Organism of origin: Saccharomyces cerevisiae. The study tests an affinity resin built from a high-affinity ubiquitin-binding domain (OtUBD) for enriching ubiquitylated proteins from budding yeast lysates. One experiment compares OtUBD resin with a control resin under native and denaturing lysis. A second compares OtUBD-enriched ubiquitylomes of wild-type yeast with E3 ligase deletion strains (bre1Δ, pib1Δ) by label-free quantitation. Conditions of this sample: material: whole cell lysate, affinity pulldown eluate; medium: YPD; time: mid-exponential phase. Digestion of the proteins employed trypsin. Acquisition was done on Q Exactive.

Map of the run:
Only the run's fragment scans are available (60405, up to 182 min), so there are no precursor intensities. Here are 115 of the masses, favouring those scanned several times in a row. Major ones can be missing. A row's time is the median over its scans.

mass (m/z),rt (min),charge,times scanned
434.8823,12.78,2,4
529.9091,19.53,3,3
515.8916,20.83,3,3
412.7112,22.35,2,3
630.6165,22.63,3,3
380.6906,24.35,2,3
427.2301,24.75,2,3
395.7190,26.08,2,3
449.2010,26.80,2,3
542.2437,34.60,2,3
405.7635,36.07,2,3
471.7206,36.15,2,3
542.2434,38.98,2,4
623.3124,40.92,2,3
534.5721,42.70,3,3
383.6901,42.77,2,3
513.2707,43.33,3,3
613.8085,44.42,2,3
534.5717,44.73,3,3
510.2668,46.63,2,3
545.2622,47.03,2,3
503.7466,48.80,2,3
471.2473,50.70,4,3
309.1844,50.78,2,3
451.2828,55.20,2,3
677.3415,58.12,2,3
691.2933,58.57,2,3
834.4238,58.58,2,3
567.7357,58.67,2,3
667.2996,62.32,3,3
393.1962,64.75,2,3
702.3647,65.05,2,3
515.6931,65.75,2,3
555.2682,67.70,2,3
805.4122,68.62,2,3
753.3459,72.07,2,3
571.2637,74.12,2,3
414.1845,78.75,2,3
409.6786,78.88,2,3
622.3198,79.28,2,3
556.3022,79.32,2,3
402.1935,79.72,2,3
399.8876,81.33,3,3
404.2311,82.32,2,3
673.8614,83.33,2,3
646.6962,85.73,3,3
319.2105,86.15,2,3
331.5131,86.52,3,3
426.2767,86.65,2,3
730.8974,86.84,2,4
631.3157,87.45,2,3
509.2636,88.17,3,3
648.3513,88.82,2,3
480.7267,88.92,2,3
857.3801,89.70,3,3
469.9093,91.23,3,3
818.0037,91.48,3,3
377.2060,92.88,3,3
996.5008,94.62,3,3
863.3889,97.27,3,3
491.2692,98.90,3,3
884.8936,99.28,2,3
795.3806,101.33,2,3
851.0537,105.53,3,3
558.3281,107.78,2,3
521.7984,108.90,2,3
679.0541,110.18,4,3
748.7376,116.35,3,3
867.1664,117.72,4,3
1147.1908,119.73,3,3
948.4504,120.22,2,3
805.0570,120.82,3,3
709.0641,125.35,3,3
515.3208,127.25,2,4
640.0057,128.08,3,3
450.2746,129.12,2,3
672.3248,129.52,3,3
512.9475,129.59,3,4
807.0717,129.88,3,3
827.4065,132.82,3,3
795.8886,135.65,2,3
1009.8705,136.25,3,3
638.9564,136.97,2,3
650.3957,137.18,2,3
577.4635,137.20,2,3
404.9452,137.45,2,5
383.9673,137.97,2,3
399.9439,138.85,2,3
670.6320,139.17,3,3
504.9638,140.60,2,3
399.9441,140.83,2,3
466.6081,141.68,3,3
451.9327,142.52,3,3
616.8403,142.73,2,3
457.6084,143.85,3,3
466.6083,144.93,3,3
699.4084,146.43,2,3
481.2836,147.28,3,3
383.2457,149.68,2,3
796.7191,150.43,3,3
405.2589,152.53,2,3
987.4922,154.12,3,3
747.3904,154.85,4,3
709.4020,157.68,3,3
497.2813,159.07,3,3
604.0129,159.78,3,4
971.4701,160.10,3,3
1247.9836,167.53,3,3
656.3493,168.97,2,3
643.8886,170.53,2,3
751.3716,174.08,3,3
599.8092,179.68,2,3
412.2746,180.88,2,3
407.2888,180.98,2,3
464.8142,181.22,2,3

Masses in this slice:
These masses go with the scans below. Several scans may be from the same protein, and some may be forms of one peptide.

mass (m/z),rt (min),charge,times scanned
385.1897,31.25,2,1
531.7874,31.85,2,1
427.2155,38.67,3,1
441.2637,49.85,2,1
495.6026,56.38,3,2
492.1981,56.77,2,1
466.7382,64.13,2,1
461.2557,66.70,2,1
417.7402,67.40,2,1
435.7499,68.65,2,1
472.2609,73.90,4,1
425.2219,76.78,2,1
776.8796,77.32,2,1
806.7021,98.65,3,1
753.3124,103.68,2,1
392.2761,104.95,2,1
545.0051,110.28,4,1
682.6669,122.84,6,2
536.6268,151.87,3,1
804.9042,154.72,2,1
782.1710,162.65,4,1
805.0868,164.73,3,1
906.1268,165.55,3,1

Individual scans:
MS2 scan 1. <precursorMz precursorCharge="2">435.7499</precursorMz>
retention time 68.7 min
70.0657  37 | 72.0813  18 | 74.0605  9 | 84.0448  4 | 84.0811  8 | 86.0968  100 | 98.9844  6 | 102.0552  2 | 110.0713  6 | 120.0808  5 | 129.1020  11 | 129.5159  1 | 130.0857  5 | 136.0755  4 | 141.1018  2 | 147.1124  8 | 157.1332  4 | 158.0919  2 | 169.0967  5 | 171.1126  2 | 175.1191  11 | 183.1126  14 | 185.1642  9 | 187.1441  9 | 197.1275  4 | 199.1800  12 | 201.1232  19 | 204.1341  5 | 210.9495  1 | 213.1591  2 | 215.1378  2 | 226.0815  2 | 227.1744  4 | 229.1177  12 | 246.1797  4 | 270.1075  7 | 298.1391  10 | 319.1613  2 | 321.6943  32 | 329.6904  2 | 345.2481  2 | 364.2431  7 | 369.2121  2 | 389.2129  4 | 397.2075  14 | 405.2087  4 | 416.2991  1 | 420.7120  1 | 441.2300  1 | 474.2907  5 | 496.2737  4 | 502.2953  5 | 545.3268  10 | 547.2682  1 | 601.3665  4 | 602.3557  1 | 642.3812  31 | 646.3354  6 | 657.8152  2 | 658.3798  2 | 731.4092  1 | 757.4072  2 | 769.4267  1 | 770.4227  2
Peptide call: LDPAEVVK
Match confidence: almost certain
Protein: eIF-2-alpha kinase activator GCN1 (GCN1, P33892)
Assigned peaks:
  70.0657 P immonium
  72.0813 V immonium
  84.0448 E-H2O immonium
  84.0811 K-NH3 immonium
  86.0968 L/I immonium
  102.0552 E immonium
  129.1020 y1-H2O
  130.0857 y1-NH3
  141.1018 int PA-CO
  147.1124 y1
  169.0967 int PA
  201.1232 a2
  229.1177 b2
  246.1797 y2
  298.1391 int PAE
  321.6943 y6++
  345.2481 y3
  369.2121 a4
  397.2075 b4
  474.2907 y4
  496.2737 int PAEVV
  545.3268 y5
  642.3812 y6
  757.4072 y7

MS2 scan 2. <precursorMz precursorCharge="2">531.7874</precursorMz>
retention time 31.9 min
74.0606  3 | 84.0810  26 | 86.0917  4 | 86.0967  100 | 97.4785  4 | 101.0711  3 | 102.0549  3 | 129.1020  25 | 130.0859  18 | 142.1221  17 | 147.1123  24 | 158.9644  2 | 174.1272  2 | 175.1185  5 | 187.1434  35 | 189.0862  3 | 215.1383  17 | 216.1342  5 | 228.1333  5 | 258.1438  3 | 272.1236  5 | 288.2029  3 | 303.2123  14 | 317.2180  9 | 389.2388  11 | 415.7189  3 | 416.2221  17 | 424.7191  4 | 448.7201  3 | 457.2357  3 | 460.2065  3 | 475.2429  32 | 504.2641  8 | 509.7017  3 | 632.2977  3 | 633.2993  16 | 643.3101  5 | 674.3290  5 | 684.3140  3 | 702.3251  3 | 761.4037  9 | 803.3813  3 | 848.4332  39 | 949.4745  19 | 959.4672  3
Peptide call: ITSKEDLEK
Match confidence: almost certain
Protein: Ribosomal RNA-processing protein 12 (RRP12, Q12754)
Assigned peaks:
  74.0606 T immonium
  84.0810 K-NH3 immonium
  86.0967 L/I immonium
  102.0549 E immonium
  129.1020 y1-H2O
  130.0859 y1-NH3
  147.1123 y1
  187.1434 a2
  189.0862 int TS
  215.1383 b2
  216.1342 int SK
  258.1438 y2-H2O
  389.2388 y3
  415.7189 y7-H2O++
  424.7191 y7++
  475.2429 y8++
  504.2641 y4
  633.2993 y5
  674.3290 b6
  761.4037 y6
  848.4332 y7
  949.4745 y8

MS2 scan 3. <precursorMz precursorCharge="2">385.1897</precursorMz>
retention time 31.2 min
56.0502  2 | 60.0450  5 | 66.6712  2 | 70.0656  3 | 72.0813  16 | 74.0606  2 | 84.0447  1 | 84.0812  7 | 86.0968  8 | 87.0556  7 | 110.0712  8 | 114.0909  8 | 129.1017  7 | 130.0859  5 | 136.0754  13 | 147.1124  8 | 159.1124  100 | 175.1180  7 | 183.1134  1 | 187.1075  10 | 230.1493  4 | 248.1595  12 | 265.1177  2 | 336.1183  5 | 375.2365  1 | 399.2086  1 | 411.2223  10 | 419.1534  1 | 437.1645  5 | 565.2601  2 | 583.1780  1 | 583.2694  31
Peptide call: SVGDYTK
Match confidence: almost certain
Protein: eIF-2-alpha kinase activator GCN1 (GCN1, P33892)
Assigned peaks:
  60.0450 a1
  72.0813 V immonium
  74.0606 T immonium
  84.0812 K-NH3 immonium
  129.1017 y1-H2O
  130.0859 y1-NH3
  136.0754 Y immonium
  147.1124 y1
  159.1124 a2
  187.1075 b2
  230.1493 y2-H2O
  248.1595 y2
  265.1177 int YT
  336.1183 int GDY
  411.2223 y3
  437.1645 int GDYT
  565.2601 y5-H2O
  583.2694 y5

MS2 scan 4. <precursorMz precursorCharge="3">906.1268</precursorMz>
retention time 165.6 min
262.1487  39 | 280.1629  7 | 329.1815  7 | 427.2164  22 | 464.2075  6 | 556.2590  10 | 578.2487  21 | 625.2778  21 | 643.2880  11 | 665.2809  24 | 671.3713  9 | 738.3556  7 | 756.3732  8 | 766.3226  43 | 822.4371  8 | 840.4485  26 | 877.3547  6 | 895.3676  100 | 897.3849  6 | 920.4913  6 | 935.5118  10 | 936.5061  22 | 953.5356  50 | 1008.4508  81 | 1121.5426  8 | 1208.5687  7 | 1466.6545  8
Peptide call: VGGNALSQLLPSLEESLIETSNSDSR
Match confidence: highly likely
Protein: eIF-2-alpha kinase activator GCN1 (GCN1, P33892)
Assigned peaks:
  262.1487 y2
  329.1815 int LSQ
  427.2164 int PSLE
  464.2075 y4
  556.2590 int PSLEE
  578.2487 y5
  643.2880 int PSLEES
  665.2809 y6
  766.3226 y7
  822.4371 b9-H2O
  840.4485 b9
  877.3547 y8-H2O
  895.3676 y8
  936.5061 b10-NH3
  953.5356 b10
  1008.4508 y9
  1121.5426 y10
  1208.5687 y11
  1466.6545 y13

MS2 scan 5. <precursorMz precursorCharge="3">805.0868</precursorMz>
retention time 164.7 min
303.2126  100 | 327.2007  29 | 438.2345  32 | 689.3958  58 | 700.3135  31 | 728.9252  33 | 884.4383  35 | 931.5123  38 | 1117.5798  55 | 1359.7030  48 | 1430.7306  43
Peptide call: AVPGSITEDIAEIDAELSALDRK
Match confidence: highly likely
Protein: Conserved oligomeric Golgi complex subunit 8 (COG8, Q04632)
Assigned peaks:
  303.2126 y2
  689.3958 y6
  931.5123 y8
  1117.5798 y10
  1359.7030 y12
  1430.7306 y13

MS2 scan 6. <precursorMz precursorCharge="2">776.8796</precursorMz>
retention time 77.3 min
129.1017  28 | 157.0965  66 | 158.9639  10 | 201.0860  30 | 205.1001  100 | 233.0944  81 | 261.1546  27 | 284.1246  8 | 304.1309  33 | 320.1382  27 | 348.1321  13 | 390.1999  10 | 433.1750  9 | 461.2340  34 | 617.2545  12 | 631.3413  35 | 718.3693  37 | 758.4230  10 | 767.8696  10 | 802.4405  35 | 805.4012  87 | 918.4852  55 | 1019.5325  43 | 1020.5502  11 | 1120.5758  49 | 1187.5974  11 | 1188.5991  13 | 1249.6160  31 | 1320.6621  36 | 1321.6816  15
Peptide call: TMAETTISSGLAENK
Match confidence: almost certain
Protein: Ribosomal RNA-processing protein 12 (RRP12, Q12754)
Assigned peaks:
  129.1017 y1-H2O
  201.0860 int AE
  205.1001 a2
  233.0944 b2
  261.1546 y2
  304.1309 b3
  390.1999 y3
  433.1750 b4
  461.2340 y4
  617.2545 b6-H2O
  631.3413 y6
  718.3693 y7
  767.8696 precursor-H2O++
  805.4012 y8
  918.4852 y9
  1019.5325 y10
  1120.5758 y11
  1249.6160 y12
  1320.6621 y13

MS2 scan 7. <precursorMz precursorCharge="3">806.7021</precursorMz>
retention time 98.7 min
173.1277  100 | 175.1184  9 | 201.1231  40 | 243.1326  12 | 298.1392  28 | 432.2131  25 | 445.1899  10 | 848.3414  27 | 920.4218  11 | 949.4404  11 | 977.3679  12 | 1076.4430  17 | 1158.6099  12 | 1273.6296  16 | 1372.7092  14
Peptide call: SIEDVQEEVQGKVEGEDDGAER
Match confidence: highly likely
Protein: Conserved oligomeric Golgi complex subunit 8 (COG8, Q04632)
Assigned peaks:
  173.1277 a2
  175.1184 y1
  201.1231 b2
  243.1326 int IE
  432.2131 y4
  445.1899 b4
  848.3414 y8
  977.3679 y9
  1076.4430 y10

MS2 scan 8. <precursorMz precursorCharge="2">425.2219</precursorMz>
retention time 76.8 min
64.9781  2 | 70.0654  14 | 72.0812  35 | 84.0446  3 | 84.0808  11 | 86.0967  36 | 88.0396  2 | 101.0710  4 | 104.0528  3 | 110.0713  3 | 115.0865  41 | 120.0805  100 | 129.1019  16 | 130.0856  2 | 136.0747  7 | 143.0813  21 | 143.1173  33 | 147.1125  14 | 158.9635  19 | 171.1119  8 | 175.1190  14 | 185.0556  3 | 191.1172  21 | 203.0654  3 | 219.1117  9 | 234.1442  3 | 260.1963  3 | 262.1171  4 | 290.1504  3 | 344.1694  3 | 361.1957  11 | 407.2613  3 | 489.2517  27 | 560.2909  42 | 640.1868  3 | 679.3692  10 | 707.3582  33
Peptide call: AAFAQWR
Match confidence: highly likely
Protein: Pore membrane protein of 33 kDa (POM33, Q12164)
Assigned peaks:
  84.0446 Q-NH3 immonium
  101.0710 Q immonium
  115.0865 a2
  120.0805 F immonium
  143.0813 b2
  175.1190 y1
  191.1172 int AF-CO
  219.1117 int AF
  290.1504 b3
  344.1694 y2-NH3
  361.1957 y2
  489.2517 b5
  560.2909 y4
  707.3582 y5

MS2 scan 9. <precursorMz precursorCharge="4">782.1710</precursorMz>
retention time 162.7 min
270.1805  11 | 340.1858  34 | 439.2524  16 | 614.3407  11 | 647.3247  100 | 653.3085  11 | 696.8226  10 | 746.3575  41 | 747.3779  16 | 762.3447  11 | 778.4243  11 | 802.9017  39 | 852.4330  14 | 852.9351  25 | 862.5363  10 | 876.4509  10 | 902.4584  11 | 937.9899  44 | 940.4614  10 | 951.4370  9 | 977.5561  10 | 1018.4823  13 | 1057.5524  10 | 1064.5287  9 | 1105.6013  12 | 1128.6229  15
Peptide call: AKPLEPILDQFGLVLVSASEQKDPW(kyn)QGR
Match confidence: less likely
Protein: eIF-2-alpha kinase activator GCN1 (GCN1, P33892), if the peptide is right
Assigned peaks:
  270.1805 int GLV
  340.1858 int PLE
  439.2524 int PILD
  647.3247 y5
  653.3085 y11++
  696.8226 y12++
  746.3575 y13++
  762.3447 y6
  802.9017 y14++
  852.4330 y15++
  852.9351 y15++ M+1
  862.5363 b8
  977.5561 b9
  1018.4823 y8
  1105.6013 b10

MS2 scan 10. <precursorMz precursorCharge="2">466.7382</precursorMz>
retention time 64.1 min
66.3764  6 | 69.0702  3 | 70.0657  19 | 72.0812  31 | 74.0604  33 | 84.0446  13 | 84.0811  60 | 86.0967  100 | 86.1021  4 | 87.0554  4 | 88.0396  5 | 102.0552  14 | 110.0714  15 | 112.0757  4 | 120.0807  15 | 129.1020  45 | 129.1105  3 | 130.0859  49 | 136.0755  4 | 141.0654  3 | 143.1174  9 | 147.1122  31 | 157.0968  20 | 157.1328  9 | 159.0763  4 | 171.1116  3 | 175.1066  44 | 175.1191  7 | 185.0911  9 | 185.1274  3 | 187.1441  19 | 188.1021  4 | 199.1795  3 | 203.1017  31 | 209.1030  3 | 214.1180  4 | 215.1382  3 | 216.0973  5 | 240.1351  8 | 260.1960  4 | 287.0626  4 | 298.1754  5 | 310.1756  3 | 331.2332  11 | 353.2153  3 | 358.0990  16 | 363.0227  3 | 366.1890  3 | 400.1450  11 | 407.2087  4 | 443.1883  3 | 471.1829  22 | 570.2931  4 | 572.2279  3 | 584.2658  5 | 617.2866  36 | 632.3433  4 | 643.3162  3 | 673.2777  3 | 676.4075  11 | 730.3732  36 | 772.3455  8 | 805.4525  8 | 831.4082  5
Peptide call: TTIC(mmts)HALK
Match confidence: almost certain
Protein: Ribosomal RNA-processing protein 12 (RRP12, Q12754)
Assigned peaks:
  74.0604 a1
  84.0811 K-NH3 immonium
  86.0967 L/I immonium
  110.0714 H immonium
  129.1020 y1-H2O
  130.0859 y1-NH3
  147.1122 y1
  157.1328 int AL-CO
  175.1066 a2
  185.0911 b2-H2O
  185.1274 int AL
  187.1441 int TI-CO
  203.1017 b2
  209.1030 int HA
  215.1382 int TI
  260.1960 y2
  287.0626 int C(mmts)H
  298.1754 b3-H2O
  331.2332 y3
  358.0990 int C(mmts)HA
  400.1450 int IC(mmts)H
  407.2087 y7-H2O++
  471.1829 int IC(mmts)HA
  617.2866 y5
  673.2777 b6
  730.3732 y6

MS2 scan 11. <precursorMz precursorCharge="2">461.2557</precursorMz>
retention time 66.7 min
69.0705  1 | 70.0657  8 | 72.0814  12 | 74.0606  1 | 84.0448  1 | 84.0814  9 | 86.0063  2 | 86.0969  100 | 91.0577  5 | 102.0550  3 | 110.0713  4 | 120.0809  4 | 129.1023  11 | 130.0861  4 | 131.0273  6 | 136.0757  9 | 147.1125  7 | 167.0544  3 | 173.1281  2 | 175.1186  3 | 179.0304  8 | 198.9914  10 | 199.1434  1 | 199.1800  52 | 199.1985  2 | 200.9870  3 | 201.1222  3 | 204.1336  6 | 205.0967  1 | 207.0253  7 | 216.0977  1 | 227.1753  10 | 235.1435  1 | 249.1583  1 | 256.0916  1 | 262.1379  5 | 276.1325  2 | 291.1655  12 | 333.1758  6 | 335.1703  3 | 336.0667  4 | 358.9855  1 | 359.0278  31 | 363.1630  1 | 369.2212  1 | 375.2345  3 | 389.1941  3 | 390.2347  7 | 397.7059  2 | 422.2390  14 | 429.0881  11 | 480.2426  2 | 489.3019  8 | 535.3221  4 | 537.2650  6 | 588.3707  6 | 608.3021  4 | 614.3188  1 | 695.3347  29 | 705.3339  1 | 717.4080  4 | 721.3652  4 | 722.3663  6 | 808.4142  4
Peptide call: IISAGFADK
Match confidence: almost certain
Protein: eIF-2-alpha kinase activator GCN1 (GCN1, P33892)
Assigned peaks:
  84.0814 K-NH3 immonium
  86.0969 L/I immonium
  120.0809 F immonium
  129.1023 y1-H2O
  130.0861 y1-NH3
  147.1125 y1
  173.1281 int IS-CO
  199.1800 a2
  201.1222 int IS
  205.0967 int GF
  216.0977 int SAG
  227.1753 b2
  262.1379 y2
  276.1325 int AGF
  333.1758 y3
  363.1630 int SAGF
  480.2426 y4
  537.2650 y5
  608.3021 y6
  695.3347 y7
  808.4142 y8
Apparently also in the isolation window: GC(mmts)EVVVSGK/2 at m/z 462.22, with y2 204.1336, b2 207.0253, y3 291.1655, b3 336.0667, y4 390.2347, y5 489.3019, y6 588.3707, y7 717.4080

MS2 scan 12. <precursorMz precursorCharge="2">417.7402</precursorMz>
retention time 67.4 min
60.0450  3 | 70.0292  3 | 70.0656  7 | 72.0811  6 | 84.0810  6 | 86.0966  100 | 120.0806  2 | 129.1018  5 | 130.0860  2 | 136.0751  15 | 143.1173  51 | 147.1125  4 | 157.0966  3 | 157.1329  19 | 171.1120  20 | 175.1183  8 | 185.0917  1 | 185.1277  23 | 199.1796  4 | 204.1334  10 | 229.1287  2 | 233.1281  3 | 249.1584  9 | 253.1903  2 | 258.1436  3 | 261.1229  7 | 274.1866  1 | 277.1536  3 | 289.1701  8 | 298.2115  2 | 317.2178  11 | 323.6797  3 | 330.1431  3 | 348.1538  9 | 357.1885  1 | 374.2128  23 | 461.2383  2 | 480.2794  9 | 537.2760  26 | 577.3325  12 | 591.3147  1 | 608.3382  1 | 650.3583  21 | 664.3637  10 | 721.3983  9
Peptide call: GLSPYIGK
Match confidence: almost certain
Protein: eIF-2-alpha kinase activator GCN1 (GCN1, P33892)
Assigned peaks:
  60.0450 S immonium
  70.0656 P immonium
  84.0810 K-NH3 immonium
  86.0966 L/I immonium
  129.1018 y1-H2O
  130.0860 y1-NH3
  136.0751 Y immonium
  143.1173 a2
  147.1125 y1
  157.0966 int SP-CO
  171.1120 b2
  185.0917 int SP
  204.1334 y2
  233.1281 int PY-CO
  249.1584 int YI-CO
  258.1436 b3
  261.1229 int PY
  277.1536 int YI
  289.1701 y5++
  317.2178 y3
  323.6797 y6-H2O++
  330.1431 int SPY-H2O
  348.1538 int SPY
  461.2383 int LSPY
  480.2794 y4
  577.3325 y5
  664.3637 y6

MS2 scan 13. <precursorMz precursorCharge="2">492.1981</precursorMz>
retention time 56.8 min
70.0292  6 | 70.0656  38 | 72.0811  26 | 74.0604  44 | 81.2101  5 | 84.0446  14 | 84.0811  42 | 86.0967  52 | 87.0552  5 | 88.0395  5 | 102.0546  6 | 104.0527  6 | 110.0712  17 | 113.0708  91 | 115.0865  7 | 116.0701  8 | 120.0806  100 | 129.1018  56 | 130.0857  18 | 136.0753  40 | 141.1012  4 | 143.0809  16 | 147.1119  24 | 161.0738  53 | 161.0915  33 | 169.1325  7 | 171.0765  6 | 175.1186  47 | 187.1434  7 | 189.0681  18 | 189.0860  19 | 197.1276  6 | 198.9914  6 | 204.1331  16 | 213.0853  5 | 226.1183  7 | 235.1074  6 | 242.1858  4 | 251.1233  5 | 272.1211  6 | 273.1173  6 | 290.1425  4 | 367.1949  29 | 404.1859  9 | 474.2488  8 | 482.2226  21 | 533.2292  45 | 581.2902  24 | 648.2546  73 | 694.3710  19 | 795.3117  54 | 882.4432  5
Peptide call: GMFDENDR
Match confidence: almost certain
Protein: eIF-2-alpha kinase activator GCN1 (GCN1, P33892)
Assigned peaks:
  84.0446 E-H2O immonium
  87.0552 N immonium
  88.0395 D immonium
  102.0546 E immonium
  104.0527 M immonium
  120.0806 F immonium
  161.0738 a2
  175.1186 y1
  189.0681 b2
  273.1173 y2-NH3
  290.1425 y2
  404.1859 y3
  533.2292 y4
  648.2546 y5
  795.3117 y6
Apparently also in the isolation window: TSTLVDYGK/2 at m/z 492.26, with y1 147.1119, b2 189.0860, y2 204.1331, y3 367.1949, y4 482.2226, y5 581.2902, y6 694.3710

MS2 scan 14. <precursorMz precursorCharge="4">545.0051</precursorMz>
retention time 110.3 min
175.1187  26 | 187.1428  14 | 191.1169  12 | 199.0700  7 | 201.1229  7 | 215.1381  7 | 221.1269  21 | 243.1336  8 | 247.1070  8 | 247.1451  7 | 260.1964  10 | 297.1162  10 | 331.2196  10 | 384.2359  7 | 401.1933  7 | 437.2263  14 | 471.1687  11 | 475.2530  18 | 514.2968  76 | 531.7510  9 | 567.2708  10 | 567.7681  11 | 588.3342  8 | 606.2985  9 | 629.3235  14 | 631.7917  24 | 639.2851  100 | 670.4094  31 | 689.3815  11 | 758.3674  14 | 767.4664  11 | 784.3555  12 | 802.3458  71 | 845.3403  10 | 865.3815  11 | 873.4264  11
Peptide call: RFGYDYIEANFPEEDRR
Match confidence: almost certain
Protein: Ribosomal RNA-processing protein 12 (RRP12, Q12754)
Assigned peaks:
  175.1187 y1
  215.1381 int IE-CO
  243.1336 int IE
  331.2196 y2
  401.1933 y6++
  471.1687 int PEED
  531.7510 y8++
  567.2708 y9++
  567.7681 y9++ M+1
  631.7917 y10++
  639.2851 b5
  802.3458 b6

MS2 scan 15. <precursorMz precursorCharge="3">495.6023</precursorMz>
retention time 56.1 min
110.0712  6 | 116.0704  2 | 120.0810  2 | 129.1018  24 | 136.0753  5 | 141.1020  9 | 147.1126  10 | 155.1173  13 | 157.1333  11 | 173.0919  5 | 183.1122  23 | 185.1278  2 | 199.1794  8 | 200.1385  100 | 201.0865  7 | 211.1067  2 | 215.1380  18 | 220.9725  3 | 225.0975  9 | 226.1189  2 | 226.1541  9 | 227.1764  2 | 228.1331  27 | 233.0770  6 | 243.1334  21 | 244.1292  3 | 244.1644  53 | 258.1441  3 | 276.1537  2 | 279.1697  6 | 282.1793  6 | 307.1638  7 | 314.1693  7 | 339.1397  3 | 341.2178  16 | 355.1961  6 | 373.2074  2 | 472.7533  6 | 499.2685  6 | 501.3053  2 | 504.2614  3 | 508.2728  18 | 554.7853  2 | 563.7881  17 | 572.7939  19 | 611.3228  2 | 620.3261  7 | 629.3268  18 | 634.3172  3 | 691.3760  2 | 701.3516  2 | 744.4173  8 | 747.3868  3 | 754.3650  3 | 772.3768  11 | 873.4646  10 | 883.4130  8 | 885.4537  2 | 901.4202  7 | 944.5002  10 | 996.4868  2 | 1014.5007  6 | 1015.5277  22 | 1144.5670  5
Peptide call: NLIEAAEDKKEPK
Match confidence: almost certain
Protein: eIF-2-alpha kinase activator GCN1 (GCN1, P33892)
Assigned peaks:
  129.1018 y1-H2O
  147.1126 y1
  173.0919 int EA-CO
  199.1794 int LI-CO
  200.1385 a2
  201.0865 int EA
  211.1067 b2-NH3
  215.1380 int IE-CO
  226.1541 y2-H2O
  227.1764 int LI
  228.1331 b2
  243.1334 int IE
  244.1292 int DK
  244.1644 y2
  258.1441 int KE
  314.1693 int IEA
  341.2178 b3
  355.1961 y3-H2O
  373.2074 y3
  472.7533 y8++
  499.2685 y9-H2O++
  501.3053 y4
  508.2728 y9++
  563.7881 y10-H2O++
  572.7939 y10++
  620.3261 y11-H2O++
  629.3268 y11++
  744.4173 y6
  873.4646 y7
  944.5002 y8
  1015.5277 y9
  1144.5670 y10

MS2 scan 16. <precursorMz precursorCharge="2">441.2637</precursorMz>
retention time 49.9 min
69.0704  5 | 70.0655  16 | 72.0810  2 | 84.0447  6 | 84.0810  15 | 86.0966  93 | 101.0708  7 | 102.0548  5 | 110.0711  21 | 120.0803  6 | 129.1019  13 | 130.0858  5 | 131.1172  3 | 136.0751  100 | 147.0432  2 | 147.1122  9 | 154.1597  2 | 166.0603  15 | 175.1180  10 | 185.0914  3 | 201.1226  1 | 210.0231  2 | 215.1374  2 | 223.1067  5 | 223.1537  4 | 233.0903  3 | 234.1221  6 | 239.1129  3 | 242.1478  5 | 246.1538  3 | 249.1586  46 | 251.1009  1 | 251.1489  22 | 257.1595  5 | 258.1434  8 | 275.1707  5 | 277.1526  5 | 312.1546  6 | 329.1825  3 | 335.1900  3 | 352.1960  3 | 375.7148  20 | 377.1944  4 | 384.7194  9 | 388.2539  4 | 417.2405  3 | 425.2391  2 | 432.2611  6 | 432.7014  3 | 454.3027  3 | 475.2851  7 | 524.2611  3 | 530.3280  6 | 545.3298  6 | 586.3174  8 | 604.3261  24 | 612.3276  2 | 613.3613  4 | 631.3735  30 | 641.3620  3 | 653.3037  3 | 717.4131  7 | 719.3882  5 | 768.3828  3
Peptide call: IHTIIER
Match confidence: almost certain
Protein: eIF-2-alpha kinase activator GCN1 (GCN1, P33892)
Assigned peaks:
  84.0447 E-H2O immonium
  86.0966 L/I immonium
  102.0548 E immonium
  110.0711 H immonium
  175.1180 y1
  223.1537 a2
  251.1489 b2
  352.1960 b3
  375.7148 y6-H2O++
  384.7194 y6++
  417.2405 y3
  432.2611 precursor-H2O++
  530.3280 y4
  613.3613 y5-H2O
  631.3735 y5
Apparently also in the isolation window: YIESLQK/2 at m/z 440.74, with y1 147.1122, y2 275.1707, b2 277.1526, y3 388.2539, y4 475.2851, y5 604.3261, y6 717.4131

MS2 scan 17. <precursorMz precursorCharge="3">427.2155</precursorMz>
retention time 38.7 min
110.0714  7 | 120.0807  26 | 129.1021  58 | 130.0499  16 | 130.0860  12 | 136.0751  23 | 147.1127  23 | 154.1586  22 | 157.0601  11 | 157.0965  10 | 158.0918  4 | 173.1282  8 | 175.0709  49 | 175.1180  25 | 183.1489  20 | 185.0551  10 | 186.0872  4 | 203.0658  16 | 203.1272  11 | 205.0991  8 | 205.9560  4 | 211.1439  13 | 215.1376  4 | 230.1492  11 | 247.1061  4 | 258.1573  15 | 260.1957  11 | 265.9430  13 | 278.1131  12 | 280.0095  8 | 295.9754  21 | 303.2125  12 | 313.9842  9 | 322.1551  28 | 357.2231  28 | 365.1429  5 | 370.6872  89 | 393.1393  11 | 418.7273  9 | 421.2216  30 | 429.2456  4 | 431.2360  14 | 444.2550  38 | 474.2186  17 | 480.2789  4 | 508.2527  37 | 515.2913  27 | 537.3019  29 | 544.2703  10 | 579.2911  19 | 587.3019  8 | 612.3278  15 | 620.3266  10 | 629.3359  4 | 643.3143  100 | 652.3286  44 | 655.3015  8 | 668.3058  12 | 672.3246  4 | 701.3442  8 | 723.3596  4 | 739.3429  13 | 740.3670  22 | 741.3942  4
Peptide call: TKEDINASVM(ox)R
Match confidence: almost certain
Protein: Ribosomal RNA-processing protein 12 (RRP12, Q12754)
Assigned peaks:
  158.0918 y1-NH3
  175.1180 y1
  230.1492 b2
  258.1573 y2-CH4SO
  322.1551 y2
  357.2231 y3-CH4SO
  421.2216 y3
  444.2550 y4-CH4SO
  474.2186 b4
  508.2527 y4
  515.2913 y5-CH4SO
  579.2911 y5
  587.3019 b5
  629.3359 y6-CH4SO
  701.3442 b6

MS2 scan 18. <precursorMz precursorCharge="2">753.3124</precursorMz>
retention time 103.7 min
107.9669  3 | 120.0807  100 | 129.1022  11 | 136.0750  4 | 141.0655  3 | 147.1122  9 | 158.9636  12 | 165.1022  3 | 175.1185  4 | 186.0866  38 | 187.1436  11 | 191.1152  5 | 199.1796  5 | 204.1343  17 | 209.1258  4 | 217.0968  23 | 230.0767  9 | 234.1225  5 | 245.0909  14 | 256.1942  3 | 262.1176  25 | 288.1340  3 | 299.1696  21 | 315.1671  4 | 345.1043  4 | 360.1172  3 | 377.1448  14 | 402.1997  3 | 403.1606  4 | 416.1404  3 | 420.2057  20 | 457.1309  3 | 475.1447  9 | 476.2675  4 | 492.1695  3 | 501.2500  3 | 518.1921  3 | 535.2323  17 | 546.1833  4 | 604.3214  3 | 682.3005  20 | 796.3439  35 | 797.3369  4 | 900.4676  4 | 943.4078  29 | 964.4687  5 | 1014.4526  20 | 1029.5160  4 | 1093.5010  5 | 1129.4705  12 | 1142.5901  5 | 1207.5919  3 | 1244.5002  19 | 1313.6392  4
Peptide call: FNDDAFNFDSEGK
Match confidence: almost certain
Protein: Ribosomal RNA-processing protein 12 (RRP12, Q12754)
Assigned peaks:
  120.0807 F immonium
  129.1022 y1-H2O
  147.1122 y1
  204.1343 y2
  230.0767 int ND
  234.1225 a2
  245.0909 b2-NH3
  262.1176 b2
  315.1671 y3-H2O
  345.1043 int NDD
  360.1172 b3-NH3
  377.1448 b3
  402.1997 y4-H2O
  416.1404 int NDDA
  420.2057 y4
  475.1447 b4-NH3
  492.1695 b4
  535.2323 y5
  546.1833 b5-NH3
  682.3005 y6
  796.3439 y7
  943.4078 y8
  1014.4526 y9
  1129.4705 y10
  1244.5002 y11

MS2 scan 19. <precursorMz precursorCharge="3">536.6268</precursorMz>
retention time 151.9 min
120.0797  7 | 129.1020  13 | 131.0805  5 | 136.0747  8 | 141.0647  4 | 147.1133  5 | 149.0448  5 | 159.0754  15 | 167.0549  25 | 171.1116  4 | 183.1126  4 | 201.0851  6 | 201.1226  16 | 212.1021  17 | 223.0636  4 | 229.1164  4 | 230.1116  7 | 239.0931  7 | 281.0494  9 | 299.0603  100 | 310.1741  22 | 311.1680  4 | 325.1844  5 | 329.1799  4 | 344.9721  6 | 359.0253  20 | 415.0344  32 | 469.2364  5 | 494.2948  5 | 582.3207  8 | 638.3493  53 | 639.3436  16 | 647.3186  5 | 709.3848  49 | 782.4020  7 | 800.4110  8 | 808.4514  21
Peptide call: ASALGSLAEVAGSALYK
Match confidence: almost certain
Protein: eIF-2-alpha kinase activator GCN1 (GCN1, P33892)
Assigned peaks:
  129.1020 y1-H2O
  131.0805 a2
  136.0747 Y immonium
  141.0647 b2-H2O
  147.1133 y1
  159.0754 b2
  171.1116 int LG
  183.1126 int SL-H2O
  201.0851 int AE
  201.1226 int SL
  212.1021 b3-H2O
  229.1164 int EV
  230.1116 b3
  310.1741 y2
  311.1680 y6-NH3++
  325.1844 b4-H2O
  329.1799 int SALG
  469.2364 b6-H2O
  494.2948 y4
  582.3207 b7-H2O
  638.3493 y6
  709.3848 y7
  782.4020 b9-H2O
  800.4110 b9
  808.4514 y8

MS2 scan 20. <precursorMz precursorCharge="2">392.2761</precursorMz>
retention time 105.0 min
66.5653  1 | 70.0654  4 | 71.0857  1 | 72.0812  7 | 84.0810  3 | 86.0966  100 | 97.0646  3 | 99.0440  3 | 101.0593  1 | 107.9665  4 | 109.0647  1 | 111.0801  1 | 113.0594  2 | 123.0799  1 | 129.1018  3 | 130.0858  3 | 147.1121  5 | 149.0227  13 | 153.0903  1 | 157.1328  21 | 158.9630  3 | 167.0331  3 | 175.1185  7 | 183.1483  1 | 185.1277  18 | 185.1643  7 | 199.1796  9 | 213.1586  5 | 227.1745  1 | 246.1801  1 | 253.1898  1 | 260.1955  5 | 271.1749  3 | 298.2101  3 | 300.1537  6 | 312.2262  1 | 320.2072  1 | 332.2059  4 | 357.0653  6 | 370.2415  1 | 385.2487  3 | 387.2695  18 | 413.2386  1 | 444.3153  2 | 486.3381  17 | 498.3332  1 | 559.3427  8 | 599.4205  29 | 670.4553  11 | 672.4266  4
Peptide call: LALVVIR
Match confidence: almost certain
Protein: eIF-2-alpha kinase activator GCN1 (GCN1, P33892)
Assigned peaks:
  72.0812 V immonium
  86.0966 L/I immonium
  157.1328 a2
  175.1185 y1
  185.1277 b2
  185.1643 int LV-CO
  213.1586 int LV
  271.1749 y2-NH3
  298.2101 b3
  312.2262 int LVV
  370.2415 y3-NH3
  387.2695 y3
  486.3381 y4
  599.4205 y5
  670.4553 y6

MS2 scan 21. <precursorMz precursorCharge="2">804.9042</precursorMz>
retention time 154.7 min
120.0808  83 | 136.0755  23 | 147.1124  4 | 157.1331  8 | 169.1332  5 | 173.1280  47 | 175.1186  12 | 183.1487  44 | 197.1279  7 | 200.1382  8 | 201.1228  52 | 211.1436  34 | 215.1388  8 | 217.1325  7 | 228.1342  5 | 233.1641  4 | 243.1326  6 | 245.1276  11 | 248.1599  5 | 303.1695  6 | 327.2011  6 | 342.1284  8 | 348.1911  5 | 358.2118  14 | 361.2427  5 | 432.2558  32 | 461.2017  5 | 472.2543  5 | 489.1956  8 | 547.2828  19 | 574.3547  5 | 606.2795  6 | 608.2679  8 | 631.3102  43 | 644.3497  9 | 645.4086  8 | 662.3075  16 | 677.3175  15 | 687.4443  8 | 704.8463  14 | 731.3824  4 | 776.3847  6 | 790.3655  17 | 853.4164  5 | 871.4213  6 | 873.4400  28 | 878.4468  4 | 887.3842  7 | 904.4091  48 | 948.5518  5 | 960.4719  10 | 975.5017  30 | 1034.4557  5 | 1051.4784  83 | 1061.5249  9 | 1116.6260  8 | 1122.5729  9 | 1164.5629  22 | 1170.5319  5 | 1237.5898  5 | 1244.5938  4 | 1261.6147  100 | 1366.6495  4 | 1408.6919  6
Peptide call: SLFPLFNQDDSGLR
Match confidence: almost certain
Protein: eIF-2-alpha kinase activator GCN1 (GCN1, P33892)
Assigned peaks:
  120.0808 F immonium
  173.1280 a2
  175.1186 y1
  183.1487 int PL-CO
  201.1228 b2
  211.1436 int PL
  217.1325 int FP-CO
  245.1276 int FP
  348.1911 b3
  358.2118 int LFP
  432.2558 y4
  472.2543 int PLFN
  547.2828 y5
  631.3102 y11++
  662.3075 y6
  704.8463 y12++
  790.3655 y7
  887.3842 y8-NH3
  904.4091 y8
  1034.4557 y9-NH3
  1051.4784 y9
  1164.5629 y10
  1244.5938 y11-NH3
  1261.6147 y11
  1408.6919 y12

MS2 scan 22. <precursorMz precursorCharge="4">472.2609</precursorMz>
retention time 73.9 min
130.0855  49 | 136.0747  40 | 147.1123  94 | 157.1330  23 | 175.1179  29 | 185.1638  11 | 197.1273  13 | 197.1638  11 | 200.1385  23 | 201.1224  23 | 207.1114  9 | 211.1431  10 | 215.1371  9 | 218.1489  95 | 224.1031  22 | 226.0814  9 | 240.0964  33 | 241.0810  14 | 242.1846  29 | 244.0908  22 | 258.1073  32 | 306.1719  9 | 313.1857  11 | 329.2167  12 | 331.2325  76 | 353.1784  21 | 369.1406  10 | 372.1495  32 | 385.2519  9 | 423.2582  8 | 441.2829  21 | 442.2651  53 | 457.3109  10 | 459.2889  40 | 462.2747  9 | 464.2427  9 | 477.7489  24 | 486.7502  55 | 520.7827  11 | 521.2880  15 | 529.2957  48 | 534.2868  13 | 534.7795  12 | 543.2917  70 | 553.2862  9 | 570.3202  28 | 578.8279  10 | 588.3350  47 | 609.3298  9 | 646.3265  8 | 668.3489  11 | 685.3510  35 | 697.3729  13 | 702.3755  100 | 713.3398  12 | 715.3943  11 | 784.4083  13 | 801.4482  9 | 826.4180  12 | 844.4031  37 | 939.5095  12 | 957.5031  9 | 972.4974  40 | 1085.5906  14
Peptide call: KLSKEEQELVNEQLAK
Match confidence: almost certain
Protein: eIF-2-alpha kinase activator GCN1 (GCN1, P33892)
Assigned peaks:
  130.0855 y1-NH3
  147.1123 y1
  200.1385 y2-H2O
  201.1224 y2-NH3
  218.1489 y2
  226.0814 int NE-H2O
  240.0964 int EQ-H2O
  242.1846 b2
  244.0908 int NE
  258.1073 int EQ
  313.1857 int QLA
  329.2167 b3
  331.2325 y3
  372.1495 int NEQ
  441.2829 y4-H2O
  442.2651 y4-NH3
  457.3109 b4
  459.2889 y4
  477.7489 b8-H2O++
  486.7502 b8++
  534.2868 b9-H2O++
  534.7795 b9-NH3++
  543.2917 b9++
  570.3202 y5-H2O
  588.3350 y5
  685.3510 y6-NH3
  702.3755 y6
  715.3943 b6
  784.4083 y7-NH3
  801.4482 y7
  826.4180 b7-NH3
  972.4974 b8
  1085.5906 b9

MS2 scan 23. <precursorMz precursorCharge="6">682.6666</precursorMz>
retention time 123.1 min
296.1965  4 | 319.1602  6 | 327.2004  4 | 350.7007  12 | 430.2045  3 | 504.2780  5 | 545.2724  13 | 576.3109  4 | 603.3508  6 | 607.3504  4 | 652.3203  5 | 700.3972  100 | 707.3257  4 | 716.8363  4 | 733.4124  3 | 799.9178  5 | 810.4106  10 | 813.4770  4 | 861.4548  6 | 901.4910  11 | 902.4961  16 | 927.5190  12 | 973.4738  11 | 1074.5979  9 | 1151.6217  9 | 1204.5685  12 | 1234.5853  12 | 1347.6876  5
Peptide call: no reliable match

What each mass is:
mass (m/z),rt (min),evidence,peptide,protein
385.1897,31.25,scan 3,SVGDYTK,GCN1
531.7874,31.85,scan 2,ITSKEDLEK,RRP12
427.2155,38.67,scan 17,TKEDINASVM(ox)R,RRP12
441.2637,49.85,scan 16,IHTIIER,GCN1
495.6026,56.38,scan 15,NLIEAAEDKKEPK,GCN1
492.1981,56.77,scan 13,GMFDENDR,GCN1
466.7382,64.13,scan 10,TTIC(mmts)HALK,RRP12
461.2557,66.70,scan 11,IISAGFADK,GCN1
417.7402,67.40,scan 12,GLSPYIGK,GCN1
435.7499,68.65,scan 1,LDPAEVVK,GCN1
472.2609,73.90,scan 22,KLSKEEQELVNEQLAK,GCN1
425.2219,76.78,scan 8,AAFAQWR,POM33
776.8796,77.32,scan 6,TMAETTISSGLAENK,RRP12
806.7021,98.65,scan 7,SIEDVQEEVQGKVEGEDDGAER,COG8
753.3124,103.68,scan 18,FNDDAFNFDSEGK,RRP12
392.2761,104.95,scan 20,LALVVIR,GCN1
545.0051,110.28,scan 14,RFGYDYIEANFPEEDRR,RRP12
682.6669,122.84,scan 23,no label,-
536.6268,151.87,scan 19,ASALGSLAEVAGSALYK,GCN1
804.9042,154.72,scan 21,SLFPLFNQDDSGLR,GCN1
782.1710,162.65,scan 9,AKPLEPILDQFGLVLVSASEQKDPW(kyn)QGR (only a guess),"GCN1, if the peptide is right"
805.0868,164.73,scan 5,AVPGSITEDIAEIDAELSALDRK,COG8
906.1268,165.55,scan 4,VGGNALSQLLPSLEESLIETSNSDSR,GCN1

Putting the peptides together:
- Scans 1, 3, 4, 11, 12, 13, 15, 16, 19, 20, 21 and 22: 12 peptides of eIF-2-alpha kinase activator GCN1 (GCN1, P33892). These scans cover residues 418-425, 456-464, 661-668, 787-802, 1107-1120, 1286-1292, 1371-1383, 1771-1778, 1901-1926, 2040-2056, 2532-2538 and 2620-2626 of its 2672 residues. Scan 9 may belong here too.
- Scans 2, 6, 10, 14, 17 and 18: 6 peptides of Ribosomal RNA-processing protein 12 (RRP12, Q12754). These scans cover residues 232-242, 293-307, 602-609, 681-689, 998-1014 and 1122-1134 of its 1228 residues.
- Scans 5 and 7: 2 peptides of Conserved oligomeric Golgi complex subunit 8 (COG8, Q04632). These scans cover residues 44-66 and 410-431 of its 607 residues.